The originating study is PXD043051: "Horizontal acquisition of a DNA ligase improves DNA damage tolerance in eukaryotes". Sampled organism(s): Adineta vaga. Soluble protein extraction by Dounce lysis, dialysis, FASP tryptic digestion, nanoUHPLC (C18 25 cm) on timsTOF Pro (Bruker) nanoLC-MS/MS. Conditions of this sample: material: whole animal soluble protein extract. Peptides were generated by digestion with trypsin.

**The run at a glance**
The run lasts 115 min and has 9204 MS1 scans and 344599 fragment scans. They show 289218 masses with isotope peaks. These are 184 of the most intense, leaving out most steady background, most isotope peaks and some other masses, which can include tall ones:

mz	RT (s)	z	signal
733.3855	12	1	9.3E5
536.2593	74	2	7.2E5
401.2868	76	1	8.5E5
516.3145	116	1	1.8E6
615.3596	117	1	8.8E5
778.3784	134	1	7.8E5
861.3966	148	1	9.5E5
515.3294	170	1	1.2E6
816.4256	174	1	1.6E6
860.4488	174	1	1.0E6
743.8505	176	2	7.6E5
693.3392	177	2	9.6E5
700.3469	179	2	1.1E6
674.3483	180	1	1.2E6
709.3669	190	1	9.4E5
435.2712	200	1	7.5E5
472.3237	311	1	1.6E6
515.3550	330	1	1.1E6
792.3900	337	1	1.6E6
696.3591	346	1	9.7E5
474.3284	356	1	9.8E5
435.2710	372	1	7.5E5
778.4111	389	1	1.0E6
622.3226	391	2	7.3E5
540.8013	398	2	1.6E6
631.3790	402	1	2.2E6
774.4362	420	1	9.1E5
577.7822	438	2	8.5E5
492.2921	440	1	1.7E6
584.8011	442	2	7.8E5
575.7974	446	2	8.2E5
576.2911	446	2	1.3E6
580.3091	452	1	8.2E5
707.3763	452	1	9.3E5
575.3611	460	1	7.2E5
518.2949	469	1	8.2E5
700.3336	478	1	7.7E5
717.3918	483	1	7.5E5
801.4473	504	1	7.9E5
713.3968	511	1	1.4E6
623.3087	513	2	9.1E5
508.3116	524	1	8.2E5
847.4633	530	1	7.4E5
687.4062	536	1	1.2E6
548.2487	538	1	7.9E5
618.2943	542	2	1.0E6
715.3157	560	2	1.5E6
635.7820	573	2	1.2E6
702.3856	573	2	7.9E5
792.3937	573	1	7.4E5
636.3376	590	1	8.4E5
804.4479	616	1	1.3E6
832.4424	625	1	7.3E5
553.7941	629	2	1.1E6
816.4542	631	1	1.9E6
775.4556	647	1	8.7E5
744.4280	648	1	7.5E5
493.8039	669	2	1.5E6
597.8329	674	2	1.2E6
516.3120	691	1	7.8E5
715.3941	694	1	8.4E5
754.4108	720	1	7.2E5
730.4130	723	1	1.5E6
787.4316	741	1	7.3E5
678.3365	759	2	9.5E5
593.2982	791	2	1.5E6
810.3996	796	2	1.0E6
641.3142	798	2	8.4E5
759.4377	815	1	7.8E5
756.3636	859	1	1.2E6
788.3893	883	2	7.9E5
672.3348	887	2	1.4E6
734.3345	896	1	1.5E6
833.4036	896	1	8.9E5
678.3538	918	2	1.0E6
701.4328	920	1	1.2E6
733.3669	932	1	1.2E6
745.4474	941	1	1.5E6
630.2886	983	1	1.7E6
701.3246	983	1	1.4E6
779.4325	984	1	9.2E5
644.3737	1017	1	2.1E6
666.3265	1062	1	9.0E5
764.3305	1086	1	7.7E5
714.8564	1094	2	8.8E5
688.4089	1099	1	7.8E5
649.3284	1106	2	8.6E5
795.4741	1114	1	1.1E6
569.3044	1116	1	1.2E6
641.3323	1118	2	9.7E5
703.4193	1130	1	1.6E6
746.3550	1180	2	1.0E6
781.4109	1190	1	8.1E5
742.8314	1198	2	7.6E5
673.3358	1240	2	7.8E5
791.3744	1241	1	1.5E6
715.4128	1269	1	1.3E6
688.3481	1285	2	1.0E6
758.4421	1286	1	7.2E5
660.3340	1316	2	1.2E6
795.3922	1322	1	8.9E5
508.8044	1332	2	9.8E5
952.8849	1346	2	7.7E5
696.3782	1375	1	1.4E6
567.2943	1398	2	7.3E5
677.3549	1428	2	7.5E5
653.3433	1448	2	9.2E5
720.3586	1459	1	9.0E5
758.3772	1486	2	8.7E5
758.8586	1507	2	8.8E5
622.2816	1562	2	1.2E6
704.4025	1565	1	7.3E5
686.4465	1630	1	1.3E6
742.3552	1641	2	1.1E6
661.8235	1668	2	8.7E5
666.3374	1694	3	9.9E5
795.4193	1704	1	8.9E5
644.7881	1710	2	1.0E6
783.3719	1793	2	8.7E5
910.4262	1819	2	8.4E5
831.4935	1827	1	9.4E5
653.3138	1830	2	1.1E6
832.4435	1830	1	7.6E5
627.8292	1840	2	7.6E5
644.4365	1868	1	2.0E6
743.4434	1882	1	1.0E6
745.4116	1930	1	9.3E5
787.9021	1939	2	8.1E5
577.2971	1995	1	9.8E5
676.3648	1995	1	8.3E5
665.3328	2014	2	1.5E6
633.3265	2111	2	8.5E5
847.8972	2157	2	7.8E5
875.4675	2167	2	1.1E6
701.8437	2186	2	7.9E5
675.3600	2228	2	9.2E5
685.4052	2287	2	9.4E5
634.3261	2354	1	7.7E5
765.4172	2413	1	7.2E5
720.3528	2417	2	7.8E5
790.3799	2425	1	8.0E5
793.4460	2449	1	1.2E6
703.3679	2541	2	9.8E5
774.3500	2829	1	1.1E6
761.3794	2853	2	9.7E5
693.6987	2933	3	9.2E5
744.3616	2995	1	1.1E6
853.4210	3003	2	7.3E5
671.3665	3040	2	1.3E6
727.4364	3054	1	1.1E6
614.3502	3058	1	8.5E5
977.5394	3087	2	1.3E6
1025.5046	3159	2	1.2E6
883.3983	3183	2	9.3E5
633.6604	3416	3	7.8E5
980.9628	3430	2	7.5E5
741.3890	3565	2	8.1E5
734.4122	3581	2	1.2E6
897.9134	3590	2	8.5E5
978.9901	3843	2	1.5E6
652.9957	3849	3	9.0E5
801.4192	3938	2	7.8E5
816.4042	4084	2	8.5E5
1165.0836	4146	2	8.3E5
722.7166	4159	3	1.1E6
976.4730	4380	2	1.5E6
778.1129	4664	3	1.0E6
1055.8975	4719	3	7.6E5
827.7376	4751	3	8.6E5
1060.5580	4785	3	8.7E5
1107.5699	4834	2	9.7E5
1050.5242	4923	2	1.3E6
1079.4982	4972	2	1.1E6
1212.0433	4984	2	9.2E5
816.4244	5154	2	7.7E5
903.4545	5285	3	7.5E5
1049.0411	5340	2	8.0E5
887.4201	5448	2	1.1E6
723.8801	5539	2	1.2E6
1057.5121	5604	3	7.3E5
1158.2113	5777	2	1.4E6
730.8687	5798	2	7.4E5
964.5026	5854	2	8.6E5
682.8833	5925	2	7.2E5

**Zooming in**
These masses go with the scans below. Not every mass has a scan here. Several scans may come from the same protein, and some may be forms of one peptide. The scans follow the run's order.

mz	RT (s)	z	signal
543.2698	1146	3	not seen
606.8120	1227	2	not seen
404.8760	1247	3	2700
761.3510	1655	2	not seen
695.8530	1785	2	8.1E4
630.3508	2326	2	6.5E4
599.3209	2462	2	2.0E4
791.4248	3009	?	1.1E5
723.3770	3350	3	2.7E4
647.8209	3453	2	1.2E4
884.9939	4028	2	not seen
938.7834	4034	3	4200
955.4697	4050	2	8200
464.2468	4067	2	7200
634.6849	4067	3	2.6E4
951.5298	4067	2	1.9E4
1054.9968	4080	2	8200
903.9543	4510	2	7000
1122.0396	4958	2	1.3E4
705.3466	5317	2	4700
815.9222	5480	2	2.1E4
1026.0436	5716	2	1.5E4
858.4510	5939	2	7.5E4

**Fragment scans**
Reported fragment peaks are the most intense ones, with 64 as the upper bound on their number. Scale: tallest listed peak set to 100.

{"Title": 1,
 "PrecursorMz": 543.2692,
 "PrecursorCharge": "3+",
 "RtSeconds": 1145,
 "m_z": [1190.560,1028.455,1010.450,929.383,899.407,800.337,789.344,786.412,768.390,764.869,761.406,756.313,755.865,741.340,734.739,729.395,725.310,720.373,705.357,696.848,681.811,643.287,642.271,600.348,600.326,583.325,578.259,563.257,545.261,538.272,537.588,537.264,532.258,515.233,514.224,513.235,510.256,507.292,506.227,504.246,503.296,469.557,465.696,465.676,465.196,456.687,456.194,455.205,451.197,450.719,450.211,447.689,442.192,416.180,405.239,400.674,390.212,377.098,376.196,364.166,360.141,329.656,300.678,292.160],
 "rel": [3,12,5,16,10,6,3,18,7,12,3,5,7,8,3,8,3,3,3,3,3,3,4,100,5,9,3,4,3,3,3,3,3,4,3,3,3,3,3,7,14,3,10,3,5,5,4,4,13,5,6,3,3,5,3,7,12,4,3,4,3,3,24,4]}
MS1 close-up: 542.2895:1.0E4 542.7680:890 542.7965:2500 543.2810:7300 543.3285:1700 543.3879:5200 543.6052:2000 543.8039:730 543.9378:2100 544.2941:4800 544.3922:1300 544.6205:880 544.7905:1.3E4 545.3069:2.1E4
Best candidate: VPGKDDETGEPLSQR
Match confidence: 0.99
Other candidates: none in contention
Assignments: 390.21 (y3), 503.30 (y4), 600.35 (y5), 300.68 (y5++), 729.40 (y6), 786.41 (y7), 764.87 (y14++), 741.34 (b7), 899.41 (b9), 450.21 (b9++), 1028.46 (b10), 563.26 (b11++), 583.33 (y5-NH3), 755.87 (y14-H2O++), 1010.45 (b10-H2O), 537.26 (precursor-H2O+++), 416.18 (internal-GKDD), 513.24 (internal-PGKDD), 642.27 (internal-PGKDDE)

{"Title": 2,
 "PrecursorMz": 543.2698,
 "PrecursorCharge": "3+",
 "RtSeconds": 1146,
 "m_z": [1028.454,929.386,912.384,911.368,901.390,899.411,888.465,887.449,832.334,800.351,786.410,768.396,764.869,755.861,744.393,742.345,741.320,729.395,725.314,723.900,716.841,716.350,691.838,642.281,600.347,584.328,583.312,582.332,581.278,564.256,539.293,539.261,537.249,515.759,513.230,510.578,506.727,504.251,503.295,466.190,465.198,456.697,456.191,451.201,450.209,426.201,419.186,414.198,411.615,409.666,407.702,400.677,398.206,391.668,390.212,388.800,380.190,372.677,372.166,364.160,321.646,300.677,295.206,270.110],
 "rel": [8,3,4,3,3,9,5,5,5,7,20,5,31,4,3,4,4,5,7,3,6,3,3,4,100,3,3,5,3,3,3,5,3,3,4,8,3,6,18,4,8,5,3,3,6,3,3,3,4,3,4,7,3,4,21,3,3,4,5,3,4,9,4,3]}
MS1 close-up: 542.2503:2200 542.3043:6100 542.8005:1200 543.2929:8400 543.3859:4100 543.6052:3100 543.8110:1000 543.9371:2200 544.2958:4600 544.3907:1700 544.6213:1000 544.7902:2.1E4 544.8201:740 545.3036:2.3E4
Same precursor as scan 1 and at about the same time. Shared peaks include scan 1's b10, y3, y4, y5, y5++, y6, y7 and y14++.
Best candidate: VPGKDDETGEPLSQR
Match confidence: 0.99
Other candidates: none in contention
Assignments: 390.21 (y3), 503.30 (y4), 600.35 (y5), 300.68 (y5++), 729.40 (y6), 786.41 (y7), 764.87 (y14++), 899.41 (b9), 450.21 (b9++), 1028.45 (b10), 582.33 (y5-H2O), 768.40 (y7-H2O), 755.86 (y14-H2O++), 398.21 (internal-PGKD), 513.23 (internal-PGKDD)

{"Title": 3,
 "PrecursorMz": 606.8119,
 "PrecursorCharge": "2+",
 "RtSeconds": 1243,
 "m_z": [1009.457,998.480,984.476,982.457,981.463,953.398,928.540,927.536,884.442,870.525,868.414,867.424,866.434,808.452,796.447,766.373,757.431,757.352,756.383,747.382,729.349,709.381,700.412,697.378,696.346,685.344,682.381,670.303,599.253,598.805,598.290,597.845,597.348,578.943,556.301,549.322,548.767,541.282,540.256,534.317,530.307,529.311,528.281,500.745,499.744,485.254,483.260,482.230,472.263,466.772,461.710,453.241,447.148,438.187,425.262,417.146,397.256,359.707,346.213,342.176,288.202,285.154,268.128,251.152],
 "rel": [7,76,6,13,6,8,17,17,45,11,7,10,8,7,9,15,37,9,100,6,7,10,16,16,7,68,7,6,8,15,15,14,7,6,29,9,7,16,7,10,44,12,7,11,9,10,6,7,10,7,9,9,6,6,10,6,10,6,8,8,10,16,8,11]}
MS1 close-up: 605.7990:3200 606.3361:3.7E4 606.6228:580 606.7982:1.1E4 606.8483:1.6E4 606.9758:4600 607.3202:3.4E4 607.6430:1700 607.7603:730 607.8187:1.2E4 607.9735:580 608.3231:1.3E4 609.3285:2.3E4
Best candidate: TLNQAEMLHR
Match confidence: 0.99
Other candidates: none in contention
Assignments: 425.26 (y3), 556.30 (y4), 685.34 (y5), 756.38 (y6), 884.44 (y7), 998.48 (y8), 499.74 (y8++), 528.28 (b5), 866.43 (y7-H2O), 867.42 (y7-NH3), 981.46 (y8-NH3), 251.15 (internal-LH)

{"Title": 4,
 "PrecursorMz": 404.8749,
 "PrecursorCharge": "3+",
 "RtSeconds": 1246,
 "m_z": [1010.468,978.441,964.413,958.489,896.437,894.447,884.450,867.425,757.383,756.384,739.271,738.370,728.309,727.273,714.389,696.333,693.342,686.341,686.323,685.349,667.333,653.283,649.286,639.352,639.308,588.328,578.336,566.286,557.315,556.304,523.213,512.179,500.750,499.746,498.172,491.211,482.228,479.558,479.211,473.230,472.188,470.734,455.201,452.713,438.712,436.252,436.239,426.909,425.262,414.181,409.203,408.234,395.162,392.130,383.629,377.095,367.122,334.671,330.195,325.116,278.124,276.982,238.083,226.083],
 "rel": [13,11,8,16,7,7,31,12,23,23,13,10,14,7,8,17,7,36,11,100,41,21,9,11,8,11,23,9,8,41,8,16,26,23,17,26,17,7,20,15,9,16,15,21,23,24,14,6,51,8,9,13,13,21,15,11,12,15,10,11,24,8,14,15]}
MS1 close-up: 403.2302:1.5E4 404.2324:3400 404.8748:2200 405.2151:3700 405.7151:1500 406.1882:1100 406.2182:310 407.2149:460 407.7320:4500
Same neutral mass as scan 3, at another charge and at about the same time. The peaks in common include that scan's y3, y4, y5, y6, y7 and y8++.
Best candidate: TLNQAEMLHR
Match confidence: 0.99
Other candidates: none in contention
Assignments: 425.26 (y3), 556.30 (y4), 685.35 (y5), 756.38 (y6), 884.45 (y7), 499.75 (y8++), 408.23 (y3-NH3), 667.33 (y5-H2O), 738.37 (y6-H2O), 867.43 (y7-NH3), 639.31 (b6-H2O)

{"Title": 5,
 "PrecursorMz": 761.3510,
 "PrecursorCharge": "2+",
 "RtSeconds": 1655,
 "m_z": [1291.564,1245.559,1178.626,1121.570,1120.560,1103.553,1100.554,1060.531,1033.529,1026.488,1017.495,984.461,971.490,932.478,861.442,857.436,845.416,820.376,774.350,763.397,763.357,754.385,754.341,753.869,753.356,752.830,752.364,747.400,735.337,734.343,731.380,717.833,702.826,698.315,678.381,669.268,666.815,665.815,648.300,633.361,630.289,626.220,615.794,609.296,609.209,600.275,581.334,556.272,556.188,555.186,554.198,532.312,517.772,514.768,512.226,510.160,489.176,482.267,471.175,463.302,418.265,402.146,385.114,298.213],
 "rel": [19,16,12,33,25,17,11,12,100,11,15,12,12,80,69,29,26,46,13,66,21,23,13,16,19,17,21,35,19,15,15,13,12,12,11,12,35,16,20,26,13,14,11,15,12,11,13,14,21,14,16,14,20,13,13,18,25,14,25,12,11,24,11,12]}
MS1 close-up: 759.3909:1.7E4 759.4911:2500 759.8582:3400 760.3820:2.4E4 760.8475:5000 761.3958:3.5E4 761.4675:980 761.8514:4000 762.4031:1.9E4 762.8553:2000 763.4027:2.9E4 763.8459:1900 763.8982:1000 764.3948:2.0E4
Best candidate: not identified

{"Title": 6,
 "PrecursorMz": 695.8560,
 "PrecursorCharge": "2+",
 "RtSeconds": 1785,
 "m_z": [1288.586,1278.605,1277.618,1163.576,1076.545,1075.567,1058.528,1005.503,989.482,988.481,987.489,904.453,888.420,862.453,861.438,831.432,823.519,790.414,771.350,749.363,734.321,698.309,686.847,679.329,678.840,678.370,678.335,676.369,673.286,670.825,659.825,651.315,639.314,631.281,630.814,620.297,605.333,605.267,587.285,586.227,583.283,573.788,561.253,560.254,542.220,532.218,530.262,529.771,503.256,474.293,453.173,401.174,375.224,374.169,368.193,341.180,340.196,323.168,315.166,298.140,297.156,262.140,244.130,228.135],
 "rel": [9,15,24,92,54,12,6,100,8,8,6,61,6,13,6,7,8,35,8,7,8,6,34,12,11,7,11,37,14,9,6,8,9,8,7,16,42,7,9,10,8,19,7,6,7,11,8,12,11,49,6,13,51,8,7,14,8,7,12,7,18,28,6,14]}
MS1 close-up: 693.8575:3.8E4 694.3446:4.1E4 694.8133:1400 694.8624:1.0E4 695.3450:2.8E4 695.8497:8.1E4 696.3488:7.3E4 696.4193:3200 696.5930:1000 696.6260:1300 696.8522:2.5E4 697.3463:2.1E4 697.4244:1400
Best candidate: INSATNNAMVLDK
Match confidence: 0.75
Other candidates: anything else [0.25]
Assignments: 262.14 (y2), 375.22 (y3), 474.29 (y4), 605.33 (y5), 676.37 (y6), 790.41 (y7), 904.45 (y8), 1005.50 (y9), 503.26 (y9++), 1076.55 (y10), 1163.58 (y11), 1277.62 (y12), 639.31 (y12++), 228.14 (b2), 315.17 (b3), 244.13 (y2-H2O), 987.49 (y9-H2O), 988.48 (y9-NH3), 1058.53 (y10-H2O), 529.77 (y10-H2O++), 530.26 (y10-NH3++), 297.16 (b3-H2O), 298.14 (b3-NH3), 368.19 (b4-H2O), 583.28 (b6-H2O), 698.31 (b7-NH3), 686.85 (precursor-H2O++), 374.17 (internal-NSAT), 989.48 (y9-NH3 iso1)

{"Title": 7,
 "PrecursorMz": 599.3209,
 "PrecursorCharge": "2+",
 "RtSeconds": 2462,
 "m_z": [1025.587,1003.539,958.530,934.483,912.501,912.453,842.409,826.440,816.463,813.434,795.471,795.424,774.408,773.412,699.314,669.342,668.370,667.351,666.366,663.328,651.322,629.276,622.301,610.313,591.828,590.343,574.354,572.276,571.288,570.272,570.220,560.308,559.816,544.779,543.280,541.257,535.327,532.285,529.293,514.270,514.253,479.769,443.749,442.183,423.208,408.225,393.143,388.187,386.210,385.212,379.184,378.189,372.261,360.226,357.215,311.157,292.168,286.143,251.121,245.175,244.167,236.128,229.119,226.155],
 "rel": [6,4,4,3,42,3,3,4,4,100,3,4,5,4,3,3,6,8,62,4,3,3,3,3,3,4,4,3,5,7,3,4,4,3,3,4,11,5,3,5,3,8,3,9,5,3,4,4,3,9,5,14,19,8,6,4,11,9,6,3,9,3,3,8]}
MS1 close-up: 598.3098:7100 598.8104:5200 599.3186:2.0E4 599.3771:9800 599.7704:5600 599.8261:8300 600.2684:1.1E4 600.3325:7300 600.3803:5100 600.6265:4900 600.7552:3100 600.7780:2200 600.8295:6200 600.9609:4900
Best candidate: GDIVFMYKPK
Match confidence: 0.99
Other candidates: none in contention
Assignments: 244.17 (y2), 372.26 (y3), 535.33 (y4), 666.37 (y5), 813.43 (y6), 912.50 (y7), 1025.59 (y8), 286.14 (b3), 385.21 (b4), 532.29 (b5), 663.33 (b6), 226.16 (y2-H2O), 514.27 (b5-H2O), 357.22 (a4), 229.12 (internal-DI), 292.17 (internal-YK), 378.19 (internal-VFM), 423.21 (internal-MYK), 442.18 (internal-FMY)

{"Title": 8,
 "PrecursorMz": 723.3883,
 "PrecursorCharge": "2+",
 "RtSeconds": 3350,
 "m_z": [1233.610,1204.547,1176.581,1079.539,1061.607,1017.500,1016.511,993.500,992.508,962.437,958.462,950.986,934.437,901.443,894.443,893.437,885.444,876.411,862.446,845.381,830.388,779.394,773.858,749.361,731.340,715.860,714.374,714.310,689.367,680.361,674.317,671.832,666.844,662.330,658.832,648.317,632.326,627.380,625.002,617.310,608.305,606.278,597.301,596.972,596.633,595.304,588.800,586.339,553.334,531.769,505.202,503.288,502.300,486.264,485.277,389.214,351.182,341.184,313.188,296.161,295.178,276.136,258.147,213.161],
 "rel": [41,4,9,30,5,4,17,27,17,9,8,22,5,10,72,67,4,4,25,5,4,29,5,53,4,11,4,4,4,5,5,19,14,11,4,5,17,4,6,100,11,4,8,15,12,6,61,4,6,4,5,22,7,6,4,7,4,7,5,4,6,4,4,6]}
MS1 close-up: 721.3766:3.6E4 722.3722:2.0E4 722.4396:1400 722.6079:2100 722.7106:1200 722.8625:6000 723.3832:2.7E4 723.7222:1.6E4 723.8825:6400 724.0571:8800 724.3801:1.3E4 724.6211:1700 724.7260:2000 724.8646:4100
Best candidate: LVGPSVNFENIEK
Match confidence: 0.99
Other candidates: none in contention
Assignments: 503.29 (y4), 632.33 (y5), 779.39 (y6), 893.44 (y7), 992.51 (y8), 1079.54 (y9), 1176.58 (y10), 588.80 (y10++), 1233.61 (y11), 617.31 (y11++), 666.84 (y12++), 213.16 (b2), 553.33 (b6), 258.15 (y2-H2O), 485.28 (y4-H2O), 876.41 (y7-NH3), 608.31 (y11-H2O++), 714.37 (precursor-H2O++), 341.18 (internal-VGPS), 505.20 (internal-NFEN), 674.32 (internal-PSVNFE), 894.44 (y7 iso1)

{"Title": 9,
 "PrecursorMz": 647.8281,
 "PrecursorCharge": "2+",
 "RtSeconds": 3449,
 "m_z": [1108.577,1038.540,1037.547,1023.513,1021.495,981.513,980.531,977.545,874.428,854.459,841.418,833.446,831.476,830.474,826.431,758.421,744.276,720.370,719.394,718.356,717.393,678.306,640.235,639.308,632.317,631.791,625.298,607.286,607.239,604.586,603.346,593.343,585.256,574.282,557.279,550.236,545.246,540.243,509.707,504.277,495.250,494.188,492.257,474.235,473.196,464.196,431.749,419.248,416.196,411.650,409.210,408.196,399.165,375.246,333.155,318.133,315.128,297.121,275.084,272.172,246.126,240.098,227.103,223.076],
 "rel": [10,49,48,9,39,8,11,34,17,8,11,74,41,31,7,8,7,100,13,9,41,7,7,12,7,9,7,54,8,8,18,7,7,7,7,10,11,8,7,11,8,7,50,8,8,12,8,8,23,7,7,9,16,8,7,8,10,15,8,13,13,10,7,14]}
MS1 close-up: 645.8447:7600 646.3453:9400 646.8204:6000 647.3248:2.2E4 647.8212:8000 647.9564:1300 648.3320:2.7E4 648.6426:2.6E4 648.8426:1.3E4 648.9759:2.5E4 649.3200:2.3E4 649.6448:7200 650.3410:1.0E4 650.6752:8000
Best candidate: EQGFLLDGYPR
Match confidence: 0.99
Other candidates: none in contention
Assignments: 272.17 (y2), 492.26 (y4), 607.29 (y5), 720.37 (y6), 833.45 (y7), 980.53 (y8), 1037.55 (y9), 315.13 (b3), 240.10 (b2-H2O), 297.12 (b3-H2O), 557.28 (b5-H2O), 639.31 (precursor-NH3++), 333.16 (internal-QGF)

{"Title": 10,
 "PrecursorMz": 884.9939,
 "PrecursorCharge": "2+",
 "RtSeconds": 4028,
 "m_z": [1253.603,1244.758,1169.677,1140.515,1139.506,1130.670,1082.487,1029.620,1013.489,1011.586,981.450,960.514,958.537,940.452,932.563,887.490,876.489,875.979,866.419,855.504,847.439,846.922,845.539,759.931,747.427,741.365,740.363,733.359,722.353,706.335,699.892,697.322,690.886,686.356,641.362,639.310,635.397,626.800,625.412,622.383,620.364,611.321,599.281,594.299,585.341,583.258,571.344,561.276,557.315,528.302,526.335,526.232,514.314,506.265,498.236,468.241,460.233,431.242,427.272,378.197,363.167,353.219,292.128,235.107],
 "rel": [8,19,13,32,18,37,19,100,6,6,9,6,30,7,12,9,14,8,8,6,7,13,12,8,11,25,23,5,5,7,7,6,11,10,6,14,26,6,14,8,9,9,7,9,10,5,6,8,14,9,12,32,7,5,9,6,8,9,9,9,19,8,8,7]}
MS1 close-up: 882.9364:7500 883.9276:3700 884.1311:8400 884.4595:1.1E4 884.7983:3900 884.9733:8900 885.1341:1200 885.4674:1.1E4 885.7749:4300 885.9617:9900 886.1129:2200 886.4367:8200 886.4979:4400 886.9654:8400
Best candidate: AYQYLTPSPIPLLHR
Match confidence: 0.99
Other candidates: none in contention
Assignments: 635.40 (y5), 845.54 (y7), 932.56 (y8), 1029.62 (y9), 1130.67 (y10), 622.38 (y11++), 235.11 (b2), 363.17 (b3), 526.23 (b4), 639.31 (b5), 740.36 (b6), 557.32 (y10-NH3++), 722.35 (b6-H2O), 498.24 (a4), 611.32 (a5), 875.98 (precursor-H2O++), 876.49 (precursor-NH3++), 292.13 (internal-YQ), 506.27 (internal-QYLT)

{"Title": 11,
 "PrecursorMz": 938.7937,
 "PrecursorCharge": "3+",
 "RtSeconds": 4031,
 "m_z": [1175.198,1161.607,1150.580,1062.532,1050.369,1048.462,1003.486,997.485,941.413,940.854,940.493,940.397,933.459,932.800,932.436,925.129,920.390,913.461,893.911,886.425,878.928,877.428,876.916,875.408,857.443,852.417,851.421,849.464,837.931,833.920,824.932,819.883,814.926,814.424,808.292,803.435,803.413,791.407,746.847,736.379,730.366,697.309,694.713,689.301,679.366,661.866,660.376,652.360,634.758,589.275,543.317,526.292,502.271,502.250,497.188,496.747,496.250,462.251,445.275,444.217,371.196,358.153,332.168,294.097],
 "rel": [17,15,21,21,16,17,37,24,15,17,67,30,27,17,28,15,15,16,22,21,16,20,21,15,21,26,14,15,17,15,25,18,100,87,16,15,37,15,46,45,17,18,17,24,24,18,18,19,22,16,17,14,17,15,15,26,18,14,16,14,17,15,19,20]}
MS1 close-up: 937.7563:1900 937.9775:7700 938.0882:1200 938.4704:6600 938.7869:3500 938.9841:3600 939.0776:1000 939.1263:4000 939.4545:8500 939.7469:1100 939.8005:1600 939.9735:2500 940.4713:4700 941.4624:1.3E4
Best candidate: VYHDMTRPITDYFIATSHNTYIR
Match confidence: 0.90
Other candidates: none in contention
Assignments: 803.41 (y6), 496.25 (y8++), 1062.53 (y9), 851.42 (y14++), 1150.58 (y19++), 746.85 (b12++), 876.92 (b14++), 997.49 (b17-H2O++), 932.80 (precursor-H2O+++)

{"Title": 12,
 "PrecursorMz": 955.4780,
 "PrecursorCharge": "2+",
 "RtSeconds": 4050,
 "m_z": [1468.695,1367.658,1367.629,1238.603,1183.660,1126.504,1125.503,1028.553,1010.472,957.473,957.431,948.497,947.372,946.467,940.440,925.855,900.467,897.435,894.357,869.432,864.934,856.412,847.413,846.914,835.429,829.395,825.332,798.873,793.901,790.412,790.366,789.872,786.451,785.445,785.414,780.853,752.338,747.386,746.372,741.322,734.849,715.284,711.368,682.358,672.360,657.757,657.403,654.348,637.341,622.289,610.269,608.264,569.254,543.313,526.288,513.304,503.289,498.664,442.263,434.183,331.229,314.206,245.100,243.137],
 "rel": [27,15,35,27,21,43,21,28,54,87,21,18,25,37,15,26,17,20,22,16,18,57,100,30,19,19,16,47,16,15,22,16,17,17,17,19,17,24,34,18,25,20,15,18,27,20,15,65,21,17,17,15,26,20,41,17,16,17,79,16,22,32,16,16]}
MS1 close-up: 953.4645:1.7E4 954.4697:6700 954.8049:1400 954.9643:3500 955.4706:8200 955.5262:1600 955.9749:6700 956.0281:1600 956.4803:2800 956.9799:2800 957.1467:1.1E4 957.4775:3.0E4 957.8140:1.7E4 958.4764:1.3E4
Best candidate: SILQTELNYTDEQLDK
Match confidence: 0.90
Other candidates: none in contention
Assignments: 503.29 (y4), 1125.50 (y9), 1238.60 (y10), 1367.63 (y11), 1468.70 (y12), 734.85 (y12++), 798.87 (y13++), 314.21 (b3), 442.26 (b4), 543.31 (b5), 672.36 (b6), 785.45 (b7), 789.87 (y13-H2O++), 790.37 (y13-NH3++), 846.91 (y14-NH3++), 526.29 (b5-NH3), 654.35 (b6-H2O), 946.47 (precursor-H2O++), 786.45 (b7 iso1)

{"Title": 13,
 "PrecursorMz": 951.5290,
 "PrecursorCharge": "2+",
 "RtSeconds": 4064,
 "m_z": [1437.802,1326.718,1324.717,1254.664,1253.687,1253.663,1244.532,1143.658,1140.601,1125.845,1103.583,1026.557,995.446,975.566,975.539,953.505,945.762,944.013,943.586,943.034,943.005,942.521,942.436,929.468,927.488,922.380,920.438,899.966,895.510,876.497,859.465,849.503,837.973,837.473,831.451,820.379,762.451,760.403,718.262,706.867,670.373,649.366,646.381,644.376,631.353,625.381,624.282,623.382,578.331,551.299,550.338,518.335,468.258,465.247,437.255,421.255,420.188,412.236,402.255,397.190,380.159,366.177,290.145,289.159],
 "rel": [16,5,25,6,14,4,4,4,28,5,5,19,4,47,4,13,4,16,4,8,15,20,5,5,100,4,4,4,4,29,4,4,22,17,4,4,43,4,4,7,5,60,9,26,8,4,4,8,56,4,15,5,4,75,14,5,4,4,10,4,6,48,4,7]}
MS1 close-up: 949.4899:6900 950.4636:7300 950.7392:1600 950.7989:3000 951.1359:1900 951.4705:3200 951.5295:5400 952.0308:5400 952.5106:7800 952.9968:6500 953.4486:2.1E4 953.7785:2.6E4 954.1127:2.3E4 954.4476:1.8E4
Best candidate: IDHVIALNVPADEIINR
Match confidence: 0.99
Other candidates: none in contention
Assignments: 289.16 (y2), 644.38 (y5), 927.49 (y8), 1026.56 (y9), 1140.60 (y10), 1253.69 (y11), 1324.72 (y12), 1437.80 (y13), 837.47 (y15++), 366.18 (b3), 465.25 (b4), 578.33 (b5), 649.37 (b6), 762.45 (b7), 876.50 (b8), 975.57 (b9), 1143.66 (b11), 631.35 (b6-H2O), 859.47 (b8-NH3), 437.26 (a4), 550.34 (a5), 942.52 (precursor-H2O++), 943.01 (precursor-NH3++), 421.26 (internal-HVIA), 837.97 (y15++ iso1)

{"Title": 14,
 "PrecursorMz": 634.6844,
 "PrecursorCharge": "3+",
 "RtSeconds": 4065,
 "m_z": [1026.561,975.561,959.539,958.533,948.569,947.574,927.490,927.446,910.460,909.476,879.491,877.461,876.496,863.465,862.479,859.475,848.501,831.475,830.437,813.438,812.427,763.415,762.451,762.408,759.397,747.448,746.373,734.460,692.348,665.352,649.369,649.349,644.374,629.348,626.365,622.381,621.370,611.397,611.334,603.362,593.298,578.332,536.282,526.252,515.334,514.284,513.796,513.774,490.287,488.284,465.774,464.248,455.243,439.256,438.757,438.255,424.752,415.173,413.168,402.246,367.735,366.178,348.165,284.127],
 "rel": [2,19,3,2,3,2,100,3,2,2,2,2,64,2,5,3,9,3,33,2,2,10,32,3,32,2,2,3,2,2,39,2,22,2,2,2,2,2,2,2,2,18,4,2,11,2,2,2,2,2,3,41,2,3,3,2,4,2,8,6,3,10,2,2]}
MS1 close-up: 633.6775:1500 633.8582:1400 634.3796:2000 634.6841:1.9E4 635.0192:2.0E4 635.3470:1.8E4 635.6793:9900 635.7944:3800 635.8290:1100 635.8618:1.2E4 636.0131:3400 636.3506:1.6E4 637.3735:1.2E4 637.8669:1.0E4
Same neutral mass as scan 13, in a different charge state and at about the same time. Recurring here: scan 13's b5, b6, b7, b8, b9, y5, y8 and y9.
Best candidate: IDHVIALNVPADEIINR
Match confidence: 0.99
Other candidates: none in contention
Assignments: 402.25 (y3), 515.33 (y4), 644.37 (y5), 759.40 (y6), 830.44 (y7), 927.49 (y8), 464.25 (y8++), 1026.56 (y9), 366.18 (b3), 578.33 (b5), 649.37 (b6), 762.45 (b7), 876.50 (b8), 438.76 (b8++), 975.56 (b9), 488.28 (b9++), 626.37 (y5-H2O), 812.43 (y7-H2O), 909.48 (y8-H2O), 910.46 (y8-NH3), 455.24 (y8-H2O++), 348.17 (b3-H2O), 859.48 (b8-NH3), 958.53 (b9-NH3), 621.37 (a6), 734.46 (a7), 848.50 (a8), 947.57 (a9), 284.13 (internal-PAD), 413.17 (internal-PADE), 526.25 (internal-PADEI)

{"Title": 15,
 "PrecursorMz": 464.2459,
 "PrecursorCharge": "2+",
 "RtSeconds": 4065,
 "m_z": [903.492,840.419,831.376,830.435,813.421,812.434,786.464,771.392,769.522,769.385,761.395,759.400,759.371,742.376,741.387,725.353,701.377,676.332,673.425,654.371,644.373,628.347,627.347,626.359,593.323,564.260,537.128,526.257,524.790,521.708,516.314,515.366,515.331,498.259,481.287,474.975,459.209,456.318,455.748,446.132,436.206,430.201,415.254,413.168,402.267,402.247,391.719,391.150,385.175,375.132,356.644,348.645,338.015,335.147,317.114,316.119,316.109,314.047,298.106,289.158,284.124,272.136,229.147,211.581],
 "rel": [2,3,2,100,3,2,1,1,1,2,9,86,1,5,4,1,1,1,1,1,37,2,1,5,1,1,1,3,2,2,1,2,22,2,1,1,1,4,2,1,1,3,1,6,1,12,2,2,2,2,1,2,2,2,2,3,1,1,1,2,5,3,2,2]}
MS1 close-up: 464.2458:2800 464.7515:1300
Relative to scan 14, the neutral mass is about 974.55 Da lighter. The two peak together, so the shorter may have broken off the longer in the ion source. Shared peaks include that scan's y3, y4, y5, y6 and y7.
Best candidate: PADEIINR
Match confidence: 0.99
Other candidates: none in contention
Assignments: 289.16 (y2), 402.25 (y3), 515.33 (y4), 644.37 (y5), 759.40 (y6), 830.44 (y7), 284.12 (b3), 413.17 (b4), 526.26 (b5), 272.14 (y2-NH3), 626.36 (y5-H2O), 627.35 (y5-NH3), 741.39 (y6-H2O), 742.38 (y6-NH3), 812.43 (y7-H2O), 813.42 (y7-NH3), 385.18 (a4), 498.26 (a5)

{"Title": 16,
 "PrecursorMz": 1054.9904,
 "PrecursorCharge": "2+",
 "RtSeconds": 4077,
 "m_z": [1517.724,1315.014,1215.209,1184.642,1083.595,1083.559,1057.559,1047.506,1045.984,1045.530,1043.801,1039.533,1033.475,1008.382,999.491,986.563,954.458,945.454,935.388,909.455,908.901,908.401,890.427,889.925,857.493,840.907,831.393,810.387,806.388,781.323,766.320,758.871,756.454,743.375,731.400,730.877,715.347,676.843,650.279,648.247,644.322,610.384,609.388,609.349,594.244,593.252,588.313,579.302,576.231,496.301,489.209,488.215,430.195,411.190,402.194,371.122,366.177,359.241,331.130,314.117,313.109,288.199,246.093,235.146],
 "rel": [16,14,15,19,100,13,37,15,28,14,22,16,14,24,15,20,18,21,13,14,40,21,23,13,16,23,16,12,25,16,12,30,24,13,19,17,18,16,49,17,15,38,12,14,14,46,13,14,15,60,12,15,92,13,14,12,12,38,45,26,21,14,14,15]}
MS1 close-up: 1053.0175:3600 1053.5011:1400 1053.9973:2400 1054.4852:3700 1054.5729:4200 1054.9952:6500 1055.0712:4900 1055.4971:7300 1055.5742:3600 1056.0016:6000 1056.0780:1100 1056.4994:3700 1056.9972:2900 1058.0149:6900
Best candidate: DSQVYGN(+0.98)C(+57.02)TPETFIHALR
Match confidence: 0.80
Other candidates: anything else [0.20]
Assignments: 288.20 (y2), 359.24 (y3), 496.30 (y4), 609.39 (y5), 756.45 (y6), 857.49 (y7), 1083.60 (y9), 1184.64 (y10), 758.87 (y13++), 889.93 (y15++), 331.13 (b3), 430.20 (b4), 593.25 (b5), 650.28 (b6), 831.39 (y14-H2O++), 945.45 (y16-NH3++), 313.11 (b3-H2O), 576.23 (b5-NH3), 1008.38 (b9-H2O), 1045.98 (precursor-H2O++), 890.43 (y15++ iso1)

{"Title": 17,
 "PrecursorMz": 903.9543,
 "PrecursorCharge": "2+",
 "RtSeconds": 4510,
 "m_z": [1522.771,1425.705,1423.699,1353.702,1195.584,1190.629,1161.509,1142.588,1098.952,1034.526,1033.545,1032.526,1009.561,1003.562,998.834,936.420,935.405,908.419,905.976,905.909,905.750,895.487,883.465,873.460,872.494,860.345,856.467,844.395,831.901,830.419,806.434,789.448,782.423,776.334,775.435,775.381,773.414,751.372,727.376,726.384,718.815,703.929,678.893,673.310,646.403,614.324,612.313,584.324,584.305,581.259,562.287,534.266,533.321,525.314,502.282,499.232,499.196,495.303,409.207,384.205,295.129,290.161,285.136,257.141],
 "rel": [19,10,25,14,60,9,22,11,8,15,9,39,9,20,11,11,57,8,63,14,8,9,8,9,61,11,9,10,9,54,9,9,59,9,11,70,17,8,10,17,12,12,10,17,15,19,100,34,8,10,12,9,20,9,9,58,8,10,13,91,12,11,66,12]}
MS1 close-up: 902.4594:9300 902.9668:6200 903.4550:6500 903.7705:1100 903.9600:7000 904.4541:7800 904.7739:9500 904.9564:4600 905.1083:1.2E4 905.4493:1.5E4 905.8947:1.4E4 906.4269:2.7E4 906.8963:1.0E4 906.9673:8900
Best candidate: FHIDVYC(+57.02)PELC(+71.04)LVK
Match confidence: 0.70
Other candidates: anything else [0.30]
Assignments: 646.40 (y5), 775.44 (y6), 872.49 (y7), 1032.53 (y8), 1195.58 (y9), 1522.77 (y12), 830.42 (y13++), 285.14 (b2), 612.31 (b5), 775.38 (b6), 935.41 (b7), 1161.51 (b9), 581.26 (b9++), 257.14 (a2), 584.32 (a5), 726.38 (internal-PELC(+71.04)LV)

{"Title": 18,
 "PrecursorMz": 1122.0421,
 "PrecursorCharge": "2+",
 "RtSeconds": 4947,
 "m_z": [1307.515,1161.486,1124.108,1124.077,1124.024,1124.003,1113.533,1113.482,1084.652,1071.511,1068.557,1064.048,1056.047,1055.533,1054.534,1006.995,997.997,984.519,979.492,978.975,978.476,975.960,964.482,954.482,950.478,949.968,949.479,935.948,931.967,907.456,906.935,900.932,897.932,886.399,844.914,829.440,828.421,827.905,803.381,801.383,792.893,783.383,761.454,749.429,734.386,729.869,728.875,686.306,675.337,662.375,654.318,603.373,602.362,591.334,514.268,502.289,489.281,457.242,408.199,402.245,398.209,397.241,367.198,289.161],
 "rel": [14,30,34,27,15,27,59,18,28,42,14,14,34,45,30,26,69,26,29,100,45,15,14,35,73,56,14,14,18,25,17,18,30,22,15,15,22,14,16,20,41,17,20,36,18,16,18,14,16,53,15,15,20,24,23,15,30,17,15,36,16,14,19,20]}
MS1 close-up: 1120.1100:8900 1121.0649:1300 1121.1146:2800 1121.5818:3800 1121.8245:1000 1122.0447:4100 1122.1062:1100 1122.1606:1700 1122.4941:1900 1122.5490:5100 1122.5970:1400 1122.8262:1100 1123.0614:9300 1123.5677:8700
Best candidate: TWGPPYVEDQSAYFLSINR
Match confidence: 0.99
Other candidates: none in contention
Assignments: 289.16 (y2), 402.25 (y3), 489.28 (y4), 602.36 (y5), 749.43 (y6), 949.97 (y16++), 978.48 (y17++), 1071.51 (y18++), 801.38 (b7), 783.38 (b7-H2O), 1113.53 (precursor-NH3++), 457.24 (internal-PPYV), 950.48 (y16++ iso1), 978.98 (y17++ iso1)

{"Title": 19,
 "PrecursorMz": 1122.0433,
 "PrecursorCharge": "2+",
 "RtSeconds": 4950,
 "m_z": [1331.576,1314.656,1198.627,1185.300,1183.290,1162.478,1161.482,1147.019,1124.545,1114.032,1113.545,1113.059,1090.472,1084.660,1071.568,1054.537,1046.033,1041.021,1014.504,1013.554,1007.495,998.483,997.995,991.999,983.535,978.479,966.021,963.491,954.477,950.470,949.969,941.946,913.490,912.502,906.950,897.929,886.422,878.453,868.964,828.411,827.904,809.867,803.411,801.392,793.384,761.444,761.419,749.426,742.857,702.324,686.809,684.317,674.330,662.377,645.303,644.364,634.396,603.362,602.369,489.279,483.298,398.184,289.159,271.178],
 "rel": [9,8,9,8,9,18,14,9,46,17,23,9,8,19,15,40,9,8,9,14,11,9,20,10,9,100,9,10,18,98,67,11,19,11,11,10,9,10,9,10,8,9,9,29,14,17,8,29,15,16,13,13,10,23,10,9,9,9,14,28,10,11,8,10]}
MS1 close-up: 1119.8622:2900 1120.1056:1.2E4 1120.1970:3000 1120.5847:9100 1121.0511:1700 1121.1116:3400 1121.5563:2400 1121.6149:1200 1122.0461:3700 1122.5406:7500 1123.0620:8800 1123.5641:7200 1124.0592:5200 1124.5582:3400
Same precursor as scan 18 and at about the same time. The peaks in common include scan 18's b7, y2, y4, y5, y6, y16++ and y17++.
Best candidate: TWGPPYVEDQSAYFLSINR
Match confidence: 0.99
Other candidates: none in contention
Assignments: 289.16 (y2), 489.28 (y4), 602.37 (y5), 749.43 (y6), 912.50 (y7), 983.54 (y8), 1198.63 (y10), 949.97 (y16++), 978.48 (y17++), 702.32 (b6), 801.39 (b7), 1331.58 (b12), 684.32 (b6-H2O), 674.33 (a6), 1113.06 (precursor-H2O++), 1113.55 (precursor-NH3++), 950.47 (y16++ iso1)

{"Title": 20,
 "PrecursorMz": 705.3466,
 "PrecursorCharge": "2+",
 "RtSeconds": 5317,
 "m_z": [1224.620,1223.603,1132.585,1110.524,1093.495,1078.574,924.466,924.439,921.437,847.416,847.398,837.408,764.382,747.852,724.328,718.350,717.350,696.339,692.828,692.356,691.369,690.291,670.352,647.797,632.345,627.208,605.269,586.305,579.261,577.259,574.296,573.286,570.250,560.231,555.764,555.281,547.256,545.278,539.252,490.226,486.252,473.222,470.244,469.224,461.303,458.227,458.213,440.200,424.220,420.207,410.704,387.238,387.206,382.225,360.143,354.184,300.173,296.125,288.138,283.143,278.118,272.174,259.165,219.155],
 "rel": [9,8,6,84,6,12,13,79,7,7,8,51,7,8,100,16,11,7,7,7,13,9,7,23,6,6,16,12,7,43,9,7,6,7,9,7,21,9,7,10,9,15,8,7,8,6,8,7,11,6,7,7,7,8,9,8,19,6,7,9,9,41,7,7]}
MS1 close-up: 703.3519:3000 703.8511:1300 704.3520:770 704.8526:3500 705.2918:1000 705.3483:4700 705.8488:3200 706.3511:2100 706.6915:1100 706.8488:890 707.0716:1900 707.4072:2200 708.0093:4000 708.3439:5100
Best candidate: WLWSLFSQ(+0.98)ADR
Match confidence: 0.90
Other candidates: none in contention
Assignments: 490.23 (y4), 577.26 (y5), 724.33 (y6), 837.41 (y7), 924.44 (y8), 1110.52 (y9), 555.76 (y9++), 1223.60 (y10), 300.17 (b2), 486.25 (b3), 573.29 (b4), 560.23 (y5-NH3), 1093.50 (y9-NH3), 547.26 (y9-NH3++), 272.17 (a2), 696.34 (precursor-H2O++), 387.21 (internal-LWS)

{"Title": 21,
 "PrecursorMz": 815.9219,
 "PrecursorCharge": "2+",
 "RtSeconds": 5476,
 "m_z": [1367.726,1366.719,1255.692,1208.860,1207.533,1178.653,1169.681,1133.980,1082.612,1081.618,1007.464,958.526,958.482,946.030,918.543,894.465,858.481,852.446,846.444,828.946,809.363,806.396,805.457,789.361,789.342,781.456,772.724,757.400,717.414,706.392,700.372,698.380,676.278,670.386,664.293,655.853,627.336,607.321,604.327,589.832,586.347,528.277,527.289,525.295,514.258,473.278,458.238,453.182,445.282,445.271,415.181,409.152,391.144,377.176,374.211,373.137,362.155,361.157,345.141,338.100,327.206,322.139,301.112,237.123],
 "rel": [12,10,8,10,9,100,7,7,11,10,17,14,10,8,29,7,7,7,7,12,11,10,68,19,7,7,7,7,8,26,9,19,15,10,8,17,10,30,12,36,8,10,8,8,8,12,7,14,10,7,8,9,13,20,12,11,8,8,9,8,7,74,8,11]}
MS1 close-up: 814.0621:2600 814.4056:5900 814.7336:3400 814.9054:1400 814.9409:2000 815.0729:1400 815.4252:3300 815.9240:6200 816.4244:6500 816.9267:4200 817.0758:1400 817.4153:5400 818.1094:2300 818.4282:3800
Best candidate: TYGMPYIVVGDLFR
Match confidence: 0.99
Other candidates: none in contention
Assignments: 607.32 (y5), 706.39 (y6), 805.46 (y7), 918.54 (y8), 1081.62 (y9), 1178.65 (y10), 589.83 (y10++), 1366.72 (y12), 322.14 (b3), 453.18 (b4), 237.12 (a2), 473.28 (internal-PYIV), 1082.61 (y9 iso1), 1367.73 (y12 iso1)

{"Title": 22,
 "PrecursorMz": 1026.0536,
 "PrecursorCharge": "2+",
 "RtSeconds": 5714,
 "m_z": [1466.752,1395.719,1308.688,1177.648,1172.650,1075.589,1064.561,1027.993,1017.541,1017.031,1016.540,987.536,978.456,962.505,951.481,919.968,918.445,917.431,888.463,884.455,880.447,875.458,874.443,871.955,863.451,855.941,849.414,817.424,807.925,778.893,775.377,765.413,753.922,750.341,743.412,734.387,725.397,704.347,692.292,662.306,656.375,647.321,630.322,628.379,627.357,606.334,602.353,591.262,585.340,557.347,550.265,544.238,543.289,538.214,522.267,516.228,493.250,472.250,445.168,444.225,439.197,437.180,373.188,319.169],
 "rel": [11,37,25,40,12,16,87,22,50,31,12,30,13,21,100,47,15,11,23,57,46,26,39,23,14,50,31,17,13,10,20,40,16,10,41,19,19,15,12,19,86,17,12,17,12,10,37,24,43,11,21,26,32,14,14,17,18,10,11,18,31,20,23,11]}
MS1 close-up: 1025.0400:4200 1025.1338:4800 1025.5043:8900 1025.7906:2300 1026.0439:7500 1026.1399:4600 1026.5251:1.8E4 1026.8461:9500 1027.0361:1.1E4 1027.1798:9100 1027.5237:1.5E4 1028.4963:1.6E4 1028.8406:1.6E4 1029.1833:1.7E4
Best candidate: unidentified

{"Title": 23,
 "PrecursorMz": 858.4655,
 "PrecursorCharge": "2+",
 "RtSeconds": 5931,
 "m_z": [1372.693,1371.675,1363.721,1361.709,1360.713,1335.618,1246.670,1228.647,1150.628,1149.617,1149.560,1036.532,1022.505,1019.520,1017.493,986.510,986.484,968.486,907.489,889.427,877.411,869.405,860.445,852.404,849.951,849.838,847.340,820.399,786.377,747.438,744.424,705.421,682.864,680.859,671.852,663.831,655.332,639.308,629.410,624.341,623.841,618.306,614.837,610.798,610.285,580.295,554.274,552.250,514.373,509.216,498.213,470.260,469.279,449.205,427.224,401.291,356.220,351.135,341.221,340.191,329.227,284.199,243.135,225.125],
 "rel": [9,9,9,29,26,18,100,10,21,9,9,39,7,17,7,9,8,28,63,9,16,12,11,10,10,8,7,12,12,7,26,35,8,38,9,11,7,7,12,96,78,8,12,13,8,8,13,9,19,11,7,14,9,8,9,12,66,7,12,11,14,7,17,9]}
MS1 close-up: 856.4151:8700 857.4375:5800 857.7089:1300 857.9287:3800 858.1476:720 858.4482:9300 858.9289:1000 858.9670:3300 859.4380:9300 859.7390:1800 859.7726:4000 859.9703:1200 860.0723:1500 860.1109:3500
Best candidate: no reliable match

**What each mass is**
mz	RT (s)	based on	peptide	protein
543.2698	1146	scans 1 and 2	VPGKDDETGEPLSQR	GTP:AMP phosphotransferase, mitochondrial (A0A813VKK6)
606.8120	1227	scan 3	TLNQAEMLHR	GTP:AMP phosphotransferase, mitochondrial (A0A813VKK6)
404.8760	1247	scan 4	TLNQAEMLHR	GTP:AMP phosphotransferase, mitochondrial (A0A813VKK6)
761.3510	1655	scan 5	no label	-
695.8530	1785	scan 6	INSATNNAMVLDK (uncertain)	-
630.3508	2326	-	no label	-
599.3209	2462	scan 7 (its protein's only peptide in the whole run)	GDIVFMYKPK	Uncharacterized protein (A0A815I483) (rests on one peptide)
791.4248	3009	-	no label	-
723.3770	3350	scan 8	LVGPSVNFENIEK	Uncharacterized protein (A0A814GM06)
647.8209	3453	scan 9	EQGFLLDGYPR	GTP:AMP phosphotransferase, mitochondrial (A0A813VKK6)
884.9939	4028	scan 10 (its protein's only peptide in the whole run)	AYQYLTPSPIPLLHR	BTB domain-containing protein (A0A813R0A3) (rests on one peptide)
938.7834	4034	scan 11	VYHDMTRPITDYFIATSHNTYIR	Phosphoinositide phospholipase C (A0A814M1Q6)
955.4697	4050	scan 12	SILQTELNYTDEQLDK	Uncharacterized protein (A0A814GM06)
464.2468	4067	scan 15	PADEIINR	GTP:AMP phosphotransferase, mitochondrial (A0A813VKK6)
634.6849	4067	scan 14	IDHVIALNVPADEIINR	GTP:AMP phosphotransferase, mitochondrial (A0A813VKK6)
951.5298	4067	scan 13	IDHVIALNVPADEIINR	GTP:AMP phosphotransferase, mitochondrial (A0A813VKK6)
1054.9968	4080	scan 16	DSQVYGN(+0.98)C(+57.02)TPETFIHALR (uncertain)	Phosphoinositide phospholipase C (A0A814M1Q6), if the peptide is right
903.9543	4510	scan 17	FHIDVYC(+57.02)PELC(+71.04)LVK (uncertain)	Phosphoinositide phospholipase C (A0A814M1Q6), if the peptide is right
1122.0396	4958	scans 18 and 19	TWGPPYVEDQSAYFLSINR	Uncharacterized protein (A0A814GM06)
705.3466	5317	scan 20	WLWSLFSQ(+0.98)ADR	Phosphoinositide phospholipase C (A0A814M1Q6)
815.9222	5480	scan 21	TYGMPYIVVGDLFR	GTP:AMP phosphotransferase, mitochondrial (A0A813VKK6)
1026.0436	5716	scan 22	no label	-
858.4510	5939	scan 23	no label	-

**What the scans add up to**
- Scans 1, 2, 3, 4, 9, 13, 14, 15 and 21: 6 peptides of GTP:AMP phosphotransferase, mitochondrial (EDS130_LOCUS7006, A0A813VKK6, Adineta ricciae). These scans cover residues 29-42, 83-103, 107-123 and 146-160 of its 225 residues.
- Scans 8, 12, 18 and 19: 3 peptides of Uncharacterized protein (EDS130_LOCUS14735, A0A814GM06, Adineta ricciae). These scans cover residues 51-69, 352-364 and 381-396 of its 404 residues.
- Scans 11 and 20: 2 peptides of Phosphoinositide phospholipase C (IZO911_LOCUS21545, A0A814M1Q6, Adineta steineri). These scans cover residues 357-367 and 628-650 of its 1089 residues. Scans 16 and 17 may belong here too.